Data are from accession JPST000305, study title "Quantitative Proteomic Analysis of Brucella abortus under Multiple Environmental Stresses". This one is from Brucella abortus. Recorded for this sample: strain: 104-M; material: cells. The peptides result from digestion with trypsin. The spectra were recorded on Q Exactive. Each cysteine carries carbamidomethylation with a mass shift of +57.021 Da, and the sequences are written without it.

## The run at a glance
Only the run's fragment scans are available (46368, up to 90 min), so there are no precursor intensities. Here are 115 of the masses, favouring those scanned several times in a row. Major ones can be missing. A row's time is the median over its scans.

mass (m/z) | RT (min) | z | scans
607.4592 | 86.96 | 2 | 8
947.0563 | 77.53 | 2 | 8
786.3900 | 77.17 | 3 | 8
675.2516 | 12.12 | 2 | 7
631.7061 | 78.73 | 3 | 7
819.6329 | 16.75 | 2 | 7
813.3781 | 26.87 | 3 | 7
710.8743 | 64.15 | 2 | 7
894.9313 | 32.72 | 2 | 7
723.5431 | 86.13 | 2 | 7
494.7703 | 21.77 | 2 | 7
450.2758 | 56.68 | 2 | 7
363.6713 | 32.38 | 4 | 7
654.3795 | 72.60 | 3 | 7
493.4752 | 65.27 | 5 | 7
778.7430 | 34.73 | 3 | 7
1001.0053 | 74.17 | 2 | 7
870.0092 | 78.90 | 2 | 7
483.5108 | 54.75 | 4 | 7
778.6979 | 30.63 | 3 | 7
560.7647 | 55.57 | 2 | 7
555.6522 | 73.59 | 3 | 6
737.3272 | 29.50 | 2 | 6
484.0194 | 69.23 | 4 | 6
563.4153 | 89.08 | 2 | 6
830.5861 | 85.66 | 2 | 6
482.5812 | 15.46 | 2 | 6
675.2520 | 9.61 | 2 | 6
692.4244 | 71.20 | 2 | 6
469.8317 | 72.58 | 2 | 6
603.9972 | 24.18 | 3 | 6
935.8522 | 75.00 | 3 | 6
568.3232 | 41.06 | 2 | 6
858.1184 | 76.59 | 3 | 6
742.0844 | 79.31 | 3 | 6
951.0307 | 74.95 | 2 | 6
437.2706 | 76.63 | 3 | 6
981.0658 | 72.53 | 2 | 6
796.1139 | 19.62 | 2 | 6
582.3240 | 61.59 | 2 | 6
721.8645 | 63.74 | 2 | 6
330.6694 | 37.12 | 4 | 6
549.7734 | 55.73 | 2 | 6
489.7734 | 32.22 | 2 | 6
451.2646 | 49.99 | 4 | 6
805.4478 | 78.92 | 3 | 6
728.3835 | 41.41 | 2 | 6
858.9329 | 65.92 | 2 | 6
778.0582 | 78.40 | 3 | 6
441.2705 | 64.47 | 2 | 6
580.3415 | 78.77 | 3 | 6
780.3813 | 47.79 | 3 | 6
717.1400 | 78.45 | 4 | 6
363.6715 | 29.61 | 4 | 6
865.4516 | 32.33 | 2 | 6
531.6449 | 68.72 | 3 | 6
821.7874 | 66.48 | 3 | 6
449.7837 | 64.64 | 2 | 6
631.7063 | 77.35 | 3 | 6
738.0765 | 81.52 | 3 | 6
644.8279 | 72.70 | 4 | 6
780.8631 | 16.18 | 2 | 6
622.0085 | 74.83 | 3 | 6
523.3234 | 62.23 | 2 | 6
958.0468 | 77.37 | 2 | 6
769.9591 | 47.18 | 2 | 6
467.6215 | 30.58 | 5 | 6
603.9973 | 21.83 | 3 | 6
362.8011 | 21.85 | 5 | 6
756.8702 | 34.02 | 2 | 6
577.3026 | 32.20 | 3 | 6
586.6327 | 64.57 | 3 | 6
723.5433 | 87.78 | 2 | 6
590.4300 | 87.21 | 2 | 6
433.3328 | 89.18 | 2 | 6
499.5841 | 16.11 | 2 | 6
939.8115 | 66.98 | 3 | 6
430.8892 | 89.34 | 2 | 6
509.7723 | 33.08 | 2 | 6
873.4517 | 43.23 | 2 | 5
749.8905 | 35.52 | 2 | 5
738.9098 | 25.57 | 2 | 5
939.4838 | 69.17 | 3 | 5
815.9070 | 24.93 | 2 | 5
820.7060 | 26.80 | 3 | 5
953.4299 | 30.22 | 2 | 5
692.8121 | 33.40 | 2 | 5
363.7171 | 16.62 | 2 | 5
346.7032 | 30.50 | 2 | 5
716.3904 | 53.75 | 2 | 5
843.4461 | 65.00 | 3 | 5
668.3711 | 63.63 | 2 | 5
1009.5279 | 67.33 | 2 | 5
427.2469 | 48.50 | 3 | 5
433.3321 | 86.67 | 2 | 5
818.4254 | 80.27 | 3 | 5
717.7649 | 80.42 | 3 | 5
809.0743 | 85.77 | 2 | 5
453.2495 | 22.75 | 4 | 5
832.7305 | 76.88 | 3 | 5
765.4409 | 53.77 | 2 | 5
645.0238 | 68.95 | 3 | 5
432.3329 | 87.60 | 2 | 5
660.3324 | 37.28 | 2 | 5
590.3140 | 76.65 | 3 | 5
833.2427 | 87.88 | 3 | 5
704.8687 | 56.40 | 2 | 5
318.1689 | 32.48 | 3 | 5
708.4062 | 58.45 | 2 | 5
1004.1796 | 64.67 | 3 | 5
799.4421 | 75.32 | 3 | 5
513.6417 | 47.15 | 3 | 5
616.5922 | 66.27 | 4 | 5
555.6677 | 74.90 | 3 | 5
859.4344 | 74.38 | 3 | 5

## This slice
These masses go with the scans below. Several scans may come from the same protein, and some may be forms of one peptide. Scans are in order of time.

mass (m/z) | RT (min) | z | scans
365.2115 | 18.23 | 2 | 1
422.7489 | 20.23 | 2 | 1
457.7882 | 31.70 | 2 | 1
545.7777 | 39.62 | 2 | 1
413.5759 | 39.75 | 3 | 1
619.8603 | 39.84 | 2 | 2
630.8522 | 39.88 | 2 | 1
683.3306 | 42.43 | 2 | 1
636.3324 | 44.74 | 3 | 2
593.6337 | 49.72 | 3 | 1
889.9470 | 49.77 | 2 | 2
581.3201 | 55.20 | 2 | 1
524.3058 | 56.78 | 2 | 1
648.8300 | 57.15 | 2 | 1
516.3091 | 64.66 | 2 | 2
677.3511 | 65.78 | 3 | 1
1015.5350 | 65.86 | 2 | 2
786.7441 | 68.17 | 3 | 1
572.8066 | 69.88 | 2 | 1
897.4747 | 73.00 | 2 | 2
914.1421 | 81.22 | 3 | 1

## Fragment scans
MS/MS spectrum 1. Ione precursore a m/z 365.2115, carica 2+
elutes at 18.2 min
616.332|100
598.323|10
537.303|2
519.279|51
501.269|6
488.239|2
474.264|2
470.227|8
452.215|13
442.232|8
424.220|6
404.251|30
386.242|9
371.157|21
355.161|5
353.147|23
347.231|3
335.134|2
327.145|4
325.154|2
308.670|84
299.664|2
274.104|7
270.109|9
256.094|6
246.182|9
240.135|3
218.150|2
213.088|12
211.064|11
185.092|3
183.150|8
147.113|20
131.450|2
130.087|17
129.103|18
Potential peptides:
1. LPDGTVK: almost certain, 99%
Peak assignments:
- 616.332: y6
- 308.670: y6(2+)
- 519.279: y5
- 404.251: y4
- 371.157: internal PDGT
- 147.113: y1
- 129.103: y1-H2O
- 130.087: y1-NH3
- 213.088: internal PD
- 598.323: y6-H2O
- 246.182: y2
- 270.109: internal PDG
- 386.242: y4-H2O
- 470.227: internal PDGTV
- 183.150: a2
- 274.104: internal DGT
- 256.094: internal DGT-H2O
- 501.269: y5-H2O
- 185.092: internal PD-CO
- 347.231: y3
- 299.664: y6-H2O(2+)

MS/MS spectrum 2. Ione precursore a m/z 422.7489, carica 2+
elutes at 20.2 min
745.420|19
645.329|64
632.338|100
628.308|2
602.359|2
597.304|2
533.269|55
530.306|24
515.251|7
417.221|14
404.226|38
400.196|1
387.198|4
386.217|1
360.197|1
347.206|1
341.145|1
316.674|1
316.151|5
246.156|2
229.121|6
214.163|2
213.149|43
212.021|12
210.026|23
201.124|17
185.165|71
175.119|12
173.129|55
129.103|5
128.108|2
Potential peptides:
1. VLVEGTAR: almost certain, 99%
Peak assignments:
- 632.338: y6
- 185.165: a2
- 533.269: y5
- 404.226: y4
- 745.420: y7
- 175.119: y1
- 229.121: internal VE
- 387.198: y4-NH3
- 246.156: y2
- 316.674: y6(2+)
- 347.206: y3
- 386.217: y4-H2O
Likely interfering peptide: TVDLGQGR, charge 2, m/z 423.23; its peaks: b2 201.124, b3 316.151, y4 417.221, y5 530.306, y6 645.329

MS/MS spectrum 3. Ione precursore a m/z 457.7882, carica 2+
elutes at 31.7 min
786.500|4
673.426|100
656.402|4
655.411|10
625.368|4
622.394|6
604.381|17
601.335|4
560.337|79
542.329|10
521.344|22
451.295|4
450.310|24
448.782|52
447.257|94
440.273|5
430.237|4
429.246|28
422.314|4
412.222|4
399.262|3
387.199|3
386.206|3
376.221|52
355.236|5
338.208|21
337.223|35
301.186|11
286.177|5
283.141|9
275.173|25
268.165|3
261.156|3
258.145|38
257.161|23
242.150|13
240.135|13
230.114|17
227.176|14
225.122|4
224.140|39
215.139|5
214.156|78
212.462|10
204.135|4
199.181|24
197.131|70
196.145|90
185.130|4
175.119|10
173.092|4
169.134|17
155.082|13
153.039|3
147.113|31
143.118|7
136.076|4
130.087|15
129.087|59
Potential peptides:
1. QILLATQK: almost certain, 99%
Peak assignments:
- 673.426: y6
- 447.257: y4
- 560.337: y5
- 214.156: a2
- 376.221: y3
- 448.782: precursor-H2O(2+)
- 224.140: b2-H2O
- 258.145: y2-NH3
- 337.223: b3-H2O
- 147.113: y1
- 429.246: y4-H2O
- 275.173: y2
- 450.310: b4-H2O
- 199.181: internal IL-CO
- 257.161: y2-H2O
- 521.344: b5-H2O
- 338.208: b3-NH3
- 230.114: internal TQ
- 130.087: y1-NH3
- 227.176: internal IL
- 242.150: b2
- 155.082: internal AT-H2O
- 655.411: y6-H2O
- 542.329: y5-H2O
- 622.394: b6-H2O
- 286.177: internal LAT
- 355.236: b3
- 185.130: internal LA
- 451.295: b4-NH3
- 656.402: y6-NH3
- 225.122: b2-NH3
- 173.092: internal AT
- 399.262: internal LLAT
- 268.165: internal LAT-H2O

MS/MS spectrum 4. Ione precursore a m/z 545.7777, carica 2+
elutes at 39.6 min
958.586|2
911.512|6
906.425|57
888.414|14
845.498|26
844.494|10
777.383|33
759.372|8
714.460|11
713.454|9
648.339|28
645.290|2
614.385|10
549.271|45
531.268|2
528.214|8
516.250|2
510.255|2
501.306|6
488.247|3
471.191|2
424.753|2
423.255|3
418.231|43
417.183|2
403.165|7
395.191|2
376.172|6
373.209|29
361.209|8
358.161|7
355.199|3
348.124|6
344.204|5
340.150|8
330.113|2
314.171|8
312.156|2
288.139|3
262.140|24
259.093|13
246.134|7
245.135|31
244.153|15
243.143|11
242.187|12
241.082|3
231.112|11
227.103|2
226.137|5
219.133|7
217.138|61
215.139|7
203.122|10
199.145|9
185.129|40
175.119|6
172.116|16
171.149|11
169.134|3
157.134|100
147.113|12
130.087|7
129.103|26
Potential peptides:
1. ALEEVMGVDK: almost certain, 99%
Peak assignments:
- 157.134: a2
- 906.425: y8
- 549.271: y5
- 418.231: y4
- 185.129: b2
- 777.383: y7
- 648.339: y6
- 129.103: y1-H2O
- 262.140: y2
- 888.414: y8-H2O
- 259.093: internal EE
- 147.113: y1
- 340.150: internal EEV-H2O
- 759.372: y7-H2O
- 361.209: y3
- 314.171: b3
- 403.165: internal MGVD
- 130.087: y1-NH3
- 358.161: internal EEV
- 288.139: internal VMG
- 241.082: internal EE-H2O
- 510.255: y9(2+)
- 417.183: internal EVMG
Likely interfering peptide: MLMVLKPEK, charge 2, m/z 544.82; its peaks: y3 373.209, b3 376.172, y4 501.306, y5 614.385, y6 713.454, y7 844.494

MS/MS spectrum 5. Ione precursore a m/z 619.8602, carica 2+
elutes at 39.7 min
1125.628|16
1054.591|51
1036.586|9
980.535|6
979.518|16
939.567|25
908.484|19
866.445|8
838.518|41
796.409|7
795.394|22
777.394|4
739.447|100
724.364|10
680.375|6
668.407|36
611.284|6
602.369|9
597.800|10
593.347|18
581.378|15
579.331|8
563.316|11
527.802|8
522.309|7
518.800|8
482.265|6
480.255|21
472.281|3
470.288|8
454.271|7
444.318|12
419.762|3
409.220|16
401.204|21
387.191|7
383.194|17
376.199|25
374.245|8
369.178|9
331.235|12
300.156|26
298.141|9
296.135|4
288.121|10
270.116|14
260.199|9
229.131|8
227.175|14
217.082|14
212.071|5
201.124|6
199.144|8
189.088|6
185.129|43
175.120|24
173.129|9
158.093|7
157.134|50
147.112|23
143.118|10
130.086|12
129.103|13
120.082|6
Potential peptides:
1. LADTVASHLAIK: almost certain, 99%
Peak assignments:
- 739.447: y7
- 1054.591: y10
- 157.134: a2
- 185.129: b2
- 838.518: y8
- 668.407: y6
- 300.156: b3
- 939.567: y9
- 147.112: y1
- 795.394: b8
- 401.204: b4
- 908.484: b9
- 383.194: b4-H2O
- 409.220: internal ASHL
- 979.518: b10
- 1125.628: y11
- 581.378: y5
- 217.082: internal DT
- 129.103: y1-H2O
- 130.086: y1-NH3
- 331.235: y3
- 444.318: y4
- 563.316: y11(2+)
- 288.121: internal ADT
- 260.199: y2
- 173.129: internal TV-CO
- 1036.586: y10-H2O
- 518.800: y10-H2O(2+)
- 527.802: y10(2+)
- 470.288: y9(2+)
- 387.191: internal ADTV
- 482.265: b5-H2O
- 201.124: internal TV
- 189.088: internal DT-CO
- 296.135: internal ASH
- 777.394: b8-H2O
- 419.762: y8(2+)

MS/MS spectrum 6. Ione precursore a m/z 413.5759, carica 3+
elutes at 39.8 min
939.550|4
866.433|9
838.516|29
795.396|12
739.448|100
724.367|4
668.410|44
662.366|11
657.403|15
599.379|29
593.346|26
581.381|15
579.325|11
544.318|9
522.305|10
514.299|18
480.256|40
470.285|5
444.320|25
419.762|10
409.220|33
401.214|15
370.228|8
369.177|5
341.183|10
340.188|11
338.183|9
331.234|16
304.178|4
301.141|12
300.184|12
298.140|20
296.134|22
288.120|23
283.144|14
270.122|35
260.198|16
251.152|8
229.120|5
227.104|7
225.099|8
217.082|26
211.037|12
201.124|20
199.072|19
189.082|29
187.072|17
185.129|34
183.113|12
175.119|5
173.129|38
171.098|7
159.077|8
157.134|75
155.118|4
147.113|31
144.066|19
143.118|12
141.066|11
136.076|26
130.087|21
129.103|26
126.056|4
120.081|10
The same neutral mass as scan 5, at another charge and at about the same time. The peaks in common include scan 5's y3, y4, y5, y6, y7, y8, y8(2+) and y9(2+).
Potential peptides:
1. LADTVASHLAIK: almost certain, 99%
Peak assignments:
- 739.448: y7
- 157.134: a2
- 668.410: y6
- 185.129: b2
- 409.220: internal ASHL
- 147.113: y1
- 838.516: y8
- 129.103: y1-H2O
- 444.320: y4
- 288.120: internal ADT
- 296.134: internal ASH
- 130.087: y1-NH3
- 331.234: y3
- 260.198: y2
- 581.381: y5
- 795.396: b8
- 419.762: y8(2+)
- 338.183: internal SHL
- 370.228: y7(2+)
- 470.285: y9(2+)

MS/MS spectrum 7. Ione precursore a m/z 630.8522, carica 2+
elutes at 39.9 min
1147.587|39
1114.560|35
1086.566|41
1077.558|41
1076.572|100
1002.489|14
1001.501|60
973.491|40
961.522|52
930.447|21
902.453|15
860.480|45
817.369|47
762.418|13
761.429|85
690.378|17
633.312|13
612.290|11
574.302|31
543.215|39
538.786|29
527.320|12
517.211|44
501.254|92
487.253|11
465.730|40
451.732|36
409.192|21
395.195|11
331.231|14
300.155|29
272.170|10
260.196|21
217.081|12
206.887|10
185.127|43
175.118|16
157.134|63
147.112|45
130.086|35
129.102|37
Potential peptides: no reliable match

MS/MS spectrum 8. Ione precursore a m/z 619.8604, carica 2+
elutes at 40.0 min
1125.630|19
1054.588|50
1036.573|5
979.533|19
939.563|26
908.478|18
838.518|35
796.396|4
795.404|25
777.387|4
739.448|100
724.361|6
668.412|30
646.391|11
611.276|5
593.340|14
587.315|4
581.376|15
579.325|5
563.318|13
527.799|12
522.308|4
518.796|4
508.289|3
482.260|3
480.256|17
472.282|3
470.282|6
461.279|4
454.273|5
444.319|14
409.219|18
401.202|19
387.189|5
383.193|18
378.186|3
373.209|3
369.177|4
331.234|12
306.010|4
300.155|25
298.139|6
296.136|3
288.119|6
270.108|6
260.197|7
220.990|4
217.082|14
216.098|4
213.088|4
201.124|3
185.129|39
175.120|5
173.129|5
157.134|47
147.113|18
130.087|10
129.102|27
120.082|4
The same neutral mass as scan 6, in a different charge state and at about the same time. The peaks in common include that scan's y2, y3, y4, y5, y6, y7, y8 and y9(2+).
Potential peptides:
1. LADTVASHLAIK: almost certain, 99%
Peak assignments:
- 739.448: y7
- 1054.588: y10
- 157.134: a2
- 185.129: b2
- 838.518: y8
- 668.412: y6
- 129.102: y1-H2O
- 939.563: y9
- 300.155: b3
- 795.404: b8
- 1125.630: y11
- 979.533: b10
- 401.202: b4
- 383.193: b4-H2O
- 908.478: b9
- 147.113: y1
- 409.219: internal ASHL
- 581.376: y5
- 444.319: y4
- 217.082: internal DT
- 563.318: y11(2+)
- 527.799: y10(2+)
- 331.234: y3
- 130.087: y1-NH3
- 260.197: y2
- 288.119: internal ADT
- 270.108: internal ADT-H2O
- 470.282: y9(2+)
- 1036.573: y10-H2O
- 173.129: internal TV-CO
- 387.189: internal ADTV
- 518.796: y10-H2O(2+)
- 777.387: b8-H2O
- 461.279: y9-H2O(2+)
- 296.136: internal ASH
- 201.124: internal TV
- 482.260: b5-H2O
- 373.209: a4

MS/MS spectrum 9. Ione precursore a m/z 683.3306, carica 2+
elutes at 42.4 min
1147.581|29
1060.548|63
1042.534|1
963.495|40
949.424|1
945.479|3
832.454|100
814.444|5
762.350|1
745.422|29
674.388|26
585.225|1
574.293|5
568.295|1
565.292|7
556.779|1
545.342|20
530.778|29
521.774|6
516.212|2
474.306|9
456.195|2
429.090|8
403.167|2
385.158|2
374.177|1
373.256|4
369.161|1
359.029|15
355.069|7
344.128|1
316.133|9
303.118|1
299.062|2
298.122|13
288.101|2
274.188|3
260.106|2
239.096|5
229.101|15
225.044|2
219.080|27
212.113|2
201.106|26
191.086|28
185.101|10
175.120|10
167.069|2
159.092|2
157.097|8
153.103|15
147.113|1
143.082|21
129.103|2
Potential peptides:
1. SMSPMSAEATVVR: almost certain, 99%
Peak assignments:
- 832.454: y8
- 1060.548: y10
- 963.495: y9
- 1147.581: y11
- 745.422: y7
- 530.778: y10(2+)
- 191.086: a2
- 219.080: b2
- 674.388: y6
- 201.106: internal PM-CO
- 545.342: y5
- 229.101: internal PM
- 298.122: internal MSP-H2O
- 175.120: y1
- 316.133: internal MSP
- 474.306: y4
- 565.292: y11-H2O(2+)
- 521.774: y10-H2O(2+)
- 574.293: y11(2+)
- 814.444: y8-H2O
- 373.256: y3
- 945.479: y9-H2O
- 274.188: y2
- 385.158: b4-H2O
- 288.101: b3-H2O
- 516.212: internal PMSAE
- 403.167: b4
- 1042.534: y10-H2O

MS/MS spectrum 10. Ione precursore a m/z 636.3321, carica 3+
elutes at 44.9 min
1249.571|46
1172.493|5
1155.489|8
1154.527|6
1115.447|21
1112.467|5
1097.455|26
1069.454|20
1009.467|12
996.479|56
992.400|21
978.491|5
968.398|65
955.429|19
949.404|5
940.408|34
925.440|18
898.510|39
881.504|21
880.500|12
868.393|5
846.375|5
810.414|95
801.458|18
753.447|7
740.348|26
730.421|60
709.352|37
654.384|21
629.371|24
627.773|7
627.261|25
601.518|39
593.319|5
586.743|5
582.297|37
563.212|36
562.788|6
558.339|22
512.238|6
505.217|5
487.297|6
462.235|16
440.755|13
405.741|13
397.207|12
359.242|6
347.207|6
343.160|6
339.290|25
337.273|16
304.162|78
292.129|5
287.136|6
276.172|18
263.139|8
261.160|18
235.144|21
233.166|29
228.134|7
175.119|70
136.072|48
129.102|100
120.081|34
Potential peptides:
1. KISPEVVGAASQIDDYSK: highly likely, 90%
Peak assignments:
- 129.102: y1-H2O
- 740.348: y6
- 627.261: y5
- 654.384: b6
- 881.504: b9
- 955.429: y8
- 405.741: b8(2+)
- 1009.467: y9-NH3
- 397.207: y3
- 753.447: b7
- 512.238: y4
- 1154.527: y11
- 505.217: y9-NH3(2+)
- 868.393: y7
Likely interfering peptide: FIYQSAQGNPATAAQIAR, charge 3, m/z 636.33; its peaks: y1 175.119, b2 261.160, y3 359.242, y4 487.297, y6 629.371, y7 730.421, y8 801.458, y9 898.510

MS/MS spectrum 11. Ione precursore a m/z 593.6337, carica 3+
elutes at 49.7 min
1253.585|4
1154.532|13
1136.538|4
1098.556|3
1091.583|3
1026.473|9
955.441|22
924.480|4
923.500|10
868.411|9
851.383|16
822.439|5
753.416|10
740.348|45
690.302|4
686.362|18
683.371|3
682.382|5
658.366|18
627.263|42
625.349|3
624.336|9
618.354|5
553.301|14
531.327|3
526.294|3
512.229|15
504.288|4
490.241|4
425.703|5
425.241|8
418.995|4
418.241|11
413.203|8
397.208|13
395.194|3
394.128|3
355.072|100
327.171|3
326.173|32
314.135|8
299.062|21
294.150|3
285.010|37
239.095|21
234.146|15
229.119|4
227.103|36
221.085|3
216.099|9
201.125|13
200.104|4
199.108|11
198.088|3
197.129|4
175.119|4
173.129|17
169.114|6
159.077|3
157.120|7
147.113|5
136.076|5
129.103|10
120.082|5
Against scan 10, the neutral mass is about 128.10 Da lighter. The peaks in common include scan 10's y3, y4, y5, y6, y7, y8 and y11. Moved by the same mass: that scan's b6 to 526.294 (b5 here), b7 to 625.349 (b6 here), b9 to 753.416 (b8 here).
Potential peptides:
1. ISPEVVGAASQIDDYSK: almost certain, 99%
Peak assignments:
- 740.348: y6
- 627.263: y5
- 326.173: internal PEV
- 955.441: y8
- 173.129: a2
- 851.383: y7-NH3
- 234.146: y2
- 512.229: y4
- 553.301: internal PEVVGA
- 397.208: y3
- 1154.532: y11
- 201.125: b2
- 199.108: y3(2+)
- 753.416: b8
- 129.103: y1-H2O
- 868.411: y7
- 1026.473: y9
- 425.241: internal PEVV
- 314.135: y5(2+)
- 413.203: internal SPEV
- 136.076: immonium Y
- 682.382: b7
- 147.113: y1
- 425.703: y7-H2O(2+)
- 200.104: internal GAA
- 1253.585: y12
- 1136.538: y11-H2O
- 526.294: b5
- 625.349: b6
- 394.128: internal DDY

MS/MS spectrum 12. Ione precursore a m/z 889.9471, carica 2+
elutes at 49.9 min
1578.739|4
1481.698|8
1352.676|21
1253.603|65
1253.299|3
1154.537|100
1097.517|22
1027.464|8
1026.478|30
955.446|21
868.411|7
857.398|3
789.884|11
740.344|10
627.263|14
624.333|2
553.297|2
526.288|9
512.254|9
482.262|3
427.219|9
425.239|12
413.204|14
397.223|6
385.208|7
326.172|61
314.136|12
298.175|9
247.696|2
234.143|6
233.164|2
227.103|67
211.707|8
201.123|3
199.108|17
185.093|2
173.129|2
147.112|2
The same neutral mass as scan 11, at another charge and at about the same time. The peaks in common include that scan's y2, y5, y6, y7, y8, y9, y11 and y12.
Potential peptides:
1. ISPEVVGAASQIDDYSK: almost certain, 99%
Peak assignments:
- 1154.537: y11
- 227.103: internal PE
- 1253.603: y12
- 326.172: internal PEV
- 1026.478: y9
- 1097.517: y10
- 1352.676: y13
- 955.446: y8
- 199.108: internal PE-CO
- 627.263: y5
- 413.204: internal SPEV
- 314.136: internal SPE
- 425.239: internal PEVV
- 789.884: y15(2+)
- 740.344: y6
- 427.219: b4
- 526.288: b5
- 298.175: b3
- 1481.698: y14
- 385.208: internal EVVG
- 868.411: y7
- 234.143: y2
- 1578.739: y15
- 201.123: b2
- 482.262: internal PEVVG
- 147.112: y1
- 185.093: internal SP
- 553.297: internal PEVVGA
- 173.129: a2

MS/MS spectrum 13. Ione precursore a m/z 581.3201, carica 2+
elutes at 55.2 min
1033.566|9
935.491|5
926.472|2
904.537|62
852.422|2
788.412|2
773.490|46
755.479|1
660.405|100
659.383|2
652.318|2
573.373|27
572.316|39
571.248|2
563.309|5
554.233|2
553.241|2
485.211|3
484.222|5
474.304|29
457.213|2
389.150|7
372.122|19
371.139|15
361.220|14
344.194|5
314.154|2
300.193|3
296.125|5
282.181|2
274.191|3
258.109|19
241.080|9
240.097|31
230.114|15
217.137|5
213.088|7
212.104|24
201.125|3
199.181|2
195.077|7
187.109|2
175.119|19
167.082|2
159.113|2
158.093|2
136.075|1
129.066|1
Potential peptides:
1. QEMLSVLSVR: almost certain, 99%
Peak assignments:
- 660.405: y6
- 904.537: y8
- 773.490: y7
- 572.316: precursor-H2O(2+)
- 240.097: b2-H2O
- 474.304: y4
- 573.373: y5
- 258.109: b2
- 175.119: y1
- 372.122: b3-NH3
- 230.114: a2
- 371.139: b3-H2O
- 361.220: y3
- 1033.566: y9
- 241.080: b2-NH3
- 389.150: b3
- 484.222: b4-H2O
- 344.194: y3-NH3
- 274.191: y2
- 300.193: internal LSV
- 485.211: b4-NH3
- 201.125: internal LS
- 158.093: y1-NH3
- 159.113: internal SV-CO
- 282.181: internal LSV-H2O
- 187.109: internal SV
- 755.479: y7-H2O

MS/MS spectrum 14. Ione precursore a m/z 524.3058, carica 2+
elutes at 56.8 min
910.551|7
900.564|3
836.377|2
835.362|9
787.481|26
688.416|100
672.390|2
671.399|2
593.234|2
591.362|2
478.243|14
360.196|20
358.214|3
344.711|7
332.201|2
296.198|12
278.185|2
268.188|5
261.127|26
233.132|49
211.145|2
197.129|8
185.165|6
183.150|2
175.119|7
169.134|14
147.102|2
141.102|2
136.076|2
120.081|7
Potential peptides:
1. M[Oxidation]IVPLFVGR: almost certain, 99%
Peak assignments:
- 688.416: y6
- 233.132: a2
- 261.127: b2
- 787.481: y7
- 360.196: b3
- 296.198: b3-CH4SO
- 197.129: b2-CH4SO
- 344.711: y6(2+)
- 175.119: y1
- 120.081: immonium F
- 358.214: internal PLF
- 900.564: y8
- 211.145: internal PL
- 183.150: internal PL-CO
- 332.201: a3
- 591.362: y5

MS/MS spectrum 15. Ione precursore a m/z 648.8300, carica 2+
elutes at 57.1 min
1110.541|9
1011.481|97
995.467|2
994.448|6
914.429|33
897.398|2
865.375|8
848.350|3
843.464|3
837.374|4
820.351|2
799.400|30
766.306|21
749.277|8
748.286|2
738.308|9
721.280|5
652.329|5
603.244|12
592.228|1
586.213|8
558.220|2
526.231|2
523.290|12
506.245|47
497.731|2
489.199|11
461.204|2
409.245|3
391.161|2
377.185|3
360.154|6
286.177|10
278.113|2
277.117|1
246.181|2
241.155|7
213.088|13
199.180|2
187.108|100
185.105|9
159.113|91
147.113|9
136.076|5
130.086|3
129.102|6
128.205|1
Potential peptides:
1. SVVPDFENYVK: almost certain, 99%
Peak assignments:
- 187.108: b2
- 1011.481: y8
- 159.113: a2
- 506.245: y8(2+)
- 914.429: y7
- 799.400: y6
- 766.306: internal PDFENY
- 213.088: internal PD
- 603.244: internal PDFEN
- 523.290: y4
- 489.199: internal PDFE
- 286.177: b3
- 1110.541: y9
- 147.113: y1
- 360.154: internal PDF
- 129.102: y1-H2O
- 994.448: y8-NH3
- 136.076: immonium Y
- 652.329: y5
- 409.245: y3
- 130.086: y1-NH3
- 377.185: internal NYV
- 246.181: y2
- 391.161: internal FEN
- 278.113: internal NY
- 897.398: y7-NH3
- 497.731: y8-NH3(2+)
- 277.117: internal FE

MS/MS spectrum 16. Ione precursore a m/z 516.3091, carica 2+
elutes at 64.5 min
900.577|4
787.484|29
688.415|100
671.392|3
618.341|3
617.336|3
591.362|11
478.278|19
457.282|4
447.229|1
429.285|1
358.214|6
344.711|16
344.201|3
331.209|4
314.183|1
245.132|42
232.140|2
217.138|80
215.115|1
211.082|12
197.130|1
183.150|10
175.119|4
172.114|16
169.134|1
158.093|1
Relative to scan 14, this peptide measures about 15.99 Da lighter. Recurring here: that scan's y1, y5, y6, y6(2+) and y7. Shifted by that mass: that scan's b2 to 245.132, b3 to 344.201.
Potential peptides:
1. MIVPLFVGR: almost certain, 99%
Peak assignments:
- 688.415: y6
- 217.138: a2
- 245.132: b2
- 787.484: y7
- 478.278: y4
- 344.711: y6(2+)
- 591.362: y5
- 358.214: internal PLF
- 175.119: y1
- 331.209: y3
- 457.282: internal VPLF
- 671.392: y6-NH3
- 344.201: b3
- 232.140: y2
- 158.093: y1-NH3
- 197.130: internal VP
- 169.134: internal VP-CO
- 215.115: y2-NH3
- 314.183: y3-NH3

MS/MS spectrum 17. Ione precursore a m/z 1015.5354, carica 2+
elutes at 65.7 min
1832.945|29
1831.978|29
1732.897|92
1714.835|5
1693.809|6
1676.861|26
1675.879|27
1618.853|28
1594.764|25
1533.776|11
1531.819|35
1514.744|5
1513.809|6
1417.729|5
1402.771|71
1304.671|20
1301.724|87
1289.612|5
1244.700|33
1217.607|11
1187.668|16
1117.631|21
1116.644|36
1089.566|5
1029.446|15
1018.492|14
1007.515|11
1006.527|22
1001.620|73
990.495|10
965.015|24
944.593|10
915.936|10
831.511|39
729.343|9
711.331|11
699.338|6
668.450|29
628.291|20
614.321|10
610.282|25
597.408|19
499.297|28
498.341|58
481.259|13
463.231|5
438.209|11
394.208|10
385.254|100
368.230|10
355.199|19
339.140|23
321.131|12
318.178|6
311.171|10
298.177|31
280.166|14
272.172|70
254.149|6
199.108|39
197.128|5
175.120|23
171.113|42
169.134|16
Potential peptides:
1. TPVGGSETGGADGLYAVLPLR: almost certain, 99%
Peak assignments:
- 385.254: y3
- 1732.897: y18
- 1301.724: y13
- 1001.620: y9
- 1402.771: y14
- 498.341: y4
- 171.113: a2
- 199.108: b2
- 831.511: y7
- 1116.644: y10
- 1531.819: y15
- 1244.700: y12
- 298.177: b3
- 1831.978: y19
- 668.450: y6
- 1618.853: y16
- 1675.879: y17
- 610.282: b7-H2O
- 965.015: y20(2+)
- 175.120: y1
- 1006.527: precursor-H2O(2+)
- 628.291: b7
- 597.408: y5
- 355.199: b4
- 1187.668: y11
- 169.134: internal PV-CO
- 1029.446: b12
- 280.166: b3-H2O
- 711.331: b8-H2O
- 394.208: b5-H2O
- 311.171: internal PVGG
- 944.593: y8
- 368.230: y3-NH3
- 729.343: b8
- 254.149: internal PVG
- 1513.809: y15-H2O
- 197.128: internal PV
Likely interfering peptide: NSHVGTFGDVATFSFFGNK, charge 2, m/z 1016.48; its peaks: y3 318.178, b3 339.140, b4 438.209, y12 1289.612, y15 1594.764

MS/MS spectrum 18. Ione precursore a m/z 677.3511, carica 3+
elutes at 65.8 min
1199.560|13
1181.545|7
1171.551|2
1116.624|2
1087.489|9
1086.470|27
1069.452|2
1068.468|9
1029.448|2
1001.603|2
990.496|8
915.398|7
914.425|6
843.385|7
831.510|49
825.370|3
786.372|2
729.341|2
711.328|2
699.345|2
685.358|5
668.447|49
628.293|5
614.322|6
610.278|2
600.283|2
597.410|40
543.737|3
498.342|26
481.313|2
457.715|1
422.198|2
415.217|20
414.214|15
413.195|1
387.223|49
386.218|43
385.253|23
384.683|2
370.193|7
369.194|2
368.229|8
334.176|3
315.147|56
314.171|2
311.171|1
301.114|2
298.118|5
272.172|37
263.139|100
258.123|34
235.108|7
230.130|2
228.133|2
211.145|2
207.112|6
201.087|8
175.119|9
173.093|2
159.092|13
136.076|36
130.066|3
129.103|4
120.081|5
Same neutral mass as scan 17, in a different charge state and at about the same time. Recurring here: scan 17's b12, y1, y3, y4, y5, y6, y7 and y9.
Potential peptides:
1. TPVGGSETGGADGLYAVLPLR: highly likely, 90%
Peak assignments:
- 668.447: y6
- 831.510: y7
- 597.410: y5
- 136.076: immonium Y
- 1086.470: b13
- 498.342: y4
- 385.253: y3
- 1199.560: b14
- 1068.468: b13-H2O
- 175.119: y1
- 368.229: y3-NH3
- 235.108: internal YA
- 1181.545: b14-H2O
- 843.385: b10
- 914.425: b11
- 207.112: internal YA-CO
- 628.293: b7
- 825.370: b10-H2O
- 334.176: internal GLY
- 301.114: internal GGAD
- 1029.448: b12
- 481.313: y4-NH3
- 1001.603: y9
- 610.278: b7-H2O
- 786.372: b9
- 711.328: b8-H2O
- 729.341: b8
- 211.145: internal LP
- 311.171: internal PVGG

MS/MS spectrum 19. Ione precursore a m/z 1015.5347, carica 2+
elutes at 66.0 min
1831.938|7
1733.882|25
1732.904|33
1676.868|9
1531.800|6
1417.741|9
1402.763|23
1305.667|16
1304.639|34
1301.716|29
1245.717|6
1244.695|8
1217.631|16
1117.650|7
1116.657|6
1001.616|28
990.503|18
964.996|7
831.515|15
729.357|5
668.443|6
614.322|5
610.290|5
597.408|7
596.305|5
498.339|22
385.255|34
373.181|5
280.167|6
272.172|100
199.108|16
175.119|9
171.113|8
The same precursor as scan 17 and at about the same time. Recurring here: that scan's y10, y12, y13, y14, y15, y18, y19 and y20(2+).
Potential peptides:
1. TPVGGSETGGADGLYAVLPLR: almost certain, 99%
Peak assignments:
- 385.255: y3
- 1732.904: y18
- 1301.716: y13
- 1001.616: y9
- 1402.763: y14
- 498.339: y4
- 199.108: b2
- 831.515: y7
- 175.119: y1
- 1244.695: y12
- 171.113: a2
- 1831.938: y19
- 597.408: y5
- 964.996: y20(2+)
- 1531.800: y15
- 1116.657: y10
- 280.167: b3-H2O
- 668.443: y6
- 610.290: b7-H2O

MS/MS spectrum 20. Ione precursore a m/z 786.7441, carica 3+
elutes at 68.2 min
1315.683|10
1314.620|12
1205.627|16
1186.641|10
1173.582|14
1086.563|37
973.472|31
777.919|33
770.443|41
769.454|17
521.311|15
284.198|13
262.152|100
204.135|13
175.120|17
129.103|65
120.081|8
Potential peptides:
1. VKQDLNFAQEVLDAEHFGLGK: highly likely, 90%
Peak assignments:
- 129.103: y1-H2O
- 1086.563: y10
- 973.472: y9
- 521.311: y5
- 1173.582: b10
- 204.135: y2
- 120.081: immonium F

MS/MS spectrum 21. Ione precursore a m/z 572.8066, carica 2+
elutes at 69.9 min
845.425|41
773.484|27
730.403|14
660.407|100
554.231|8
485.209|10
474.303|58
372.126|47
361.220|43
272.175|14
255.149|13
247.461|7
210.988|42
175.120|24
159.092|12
Against scan 13, the neutral mass is about 17.03 Da lighter. Shared peaks include scan 13's y1, y3, y4, y6 and y7. Shifted by that mass: that scan's b3 to 372.126.
Potential peptides:
1. [Gln->pyro-Glu]-QEMLSVLSVR: almost certain, 99%
Peak assignments:
- 660.407: y6
- 474.303: y4
- 372.126: b3
- 361.220: y3
- 773.484: y7
- 175.120: y1
- 485.209: b4
- 554.231: b5-H2O

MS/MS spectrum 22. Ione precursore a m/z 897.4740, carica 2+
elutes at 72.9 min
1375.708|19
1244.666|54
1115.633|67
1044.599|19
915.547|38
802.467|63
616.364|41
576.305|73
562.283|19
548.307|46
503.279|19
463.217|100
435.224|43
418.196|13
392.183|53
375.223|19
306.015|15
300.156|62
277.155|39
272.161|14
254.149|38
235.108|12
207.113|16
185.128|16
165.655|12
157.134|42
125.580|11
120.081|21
Potential peptides:
1. ALSFMEAEISVLQVEK: almost certain, 99%
Peak assignments:
- 1115.633: y10
- 802.467: y7
- 1244.666: y11
- 157.134: a2
- 616.364: y5
- 915.547: y8
- 254.149: b3-H2O
- 120.081: immonium F
- 375.223: y3
- 1044.599: y9
- 503.279: y4
- 1375.708: y12
- 185.128: b2
- 207.113: internal SF-CO
- 272.161: b3
- 235.108: internal SF

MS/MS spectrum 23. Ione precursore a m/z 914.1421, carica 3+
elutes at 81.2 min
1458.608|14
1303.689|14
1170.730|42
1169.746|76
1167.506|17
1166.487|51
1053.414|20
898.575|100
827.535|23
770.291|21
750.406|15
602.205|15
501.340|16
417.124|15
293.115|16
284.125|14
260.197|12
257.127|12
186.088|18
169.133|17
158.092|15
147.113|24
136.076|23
Potential peptides:
1. NAADDDPAPDAIYEIGTIANVLQLLK: almost certain, 99%
Peak assignments:
- 898.575: y8
- 1166.487: b12
- 147.113: y1
- 136.076: immonium Y
- 827.535: y7
- 770.291: b8
- 1053.414: b11
- 186.088: b2
- 293.115: internal YE
- 501.340: y4
- 602.205: b6
- 158.092: a2
- 417.124: internal ADDD
- 284.125: internal DPA
- 1458.608: b14
- 260.197: y2
- 257.127: b3

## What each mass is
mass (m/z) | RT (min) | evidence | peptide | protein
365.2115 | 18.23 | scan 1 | LPDGTVK | lon
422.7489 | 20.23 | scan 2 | VLVEGTAR | lon
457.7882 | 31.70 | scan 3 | QILLATQK | lon
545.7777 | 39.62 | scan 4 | ALEEVMGVDK | lon
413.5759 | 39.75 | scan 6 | LADTVASHLAIK | lon
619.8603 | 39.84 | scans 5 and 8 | LADTVASHLAIK | lon
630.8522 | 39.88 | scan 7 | not assigned | -
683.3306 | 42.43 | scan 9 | SMSPMSAEATVVR | lon
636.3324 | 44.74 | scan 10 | KISPEVVGAASQIDDYSK | lon
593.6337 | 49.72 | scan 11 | ISPEVVGAASQIDDYSK | lon
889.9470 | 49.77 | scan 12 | ISPEVVGAASQIDDYSK | lon
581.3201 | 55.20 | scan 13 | QEMLSVLSVR | lon
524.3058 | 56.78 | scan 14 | M[Oxidation]IVPLFVGR | lon
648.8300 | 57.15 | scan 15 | SVVPDFENYVK | lon
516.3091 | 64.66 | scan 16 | MIVPLFVGR | lon
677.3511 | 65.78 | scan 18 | TPVGGSETGGADGLYAVLPLR | lon
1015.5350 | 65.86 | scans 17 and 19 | TPVGGSETGGADGLYAVLPLR | lon
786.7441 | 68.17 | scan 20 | VKQDLNFAQEVLDAEHFGLGK | lon
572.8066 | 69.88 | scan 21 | [Gln->pyro-Glu]-QEMLSVLSVR | lon
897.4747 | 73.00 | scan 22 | ALSFMEAEISVLQVEK | lon
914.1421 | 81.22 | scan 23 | NAADDDPAPDAIYEIGTIANVLQLLK | lon

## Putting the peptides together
- Scans 1, 2, 3, 4, 5, 6, 8, 9, 10, 11, 12, 13, 14, 15, 16, 17, 18, 19, 20, 21, 22 and 23: 15 peptides of Lon protease (lon, P0C113). These scans cover residues 8-28, 36-44, 50-108, 144-154, 158-187, 192-201, 207-222, 291-303 and 320-340 of its 812 residues.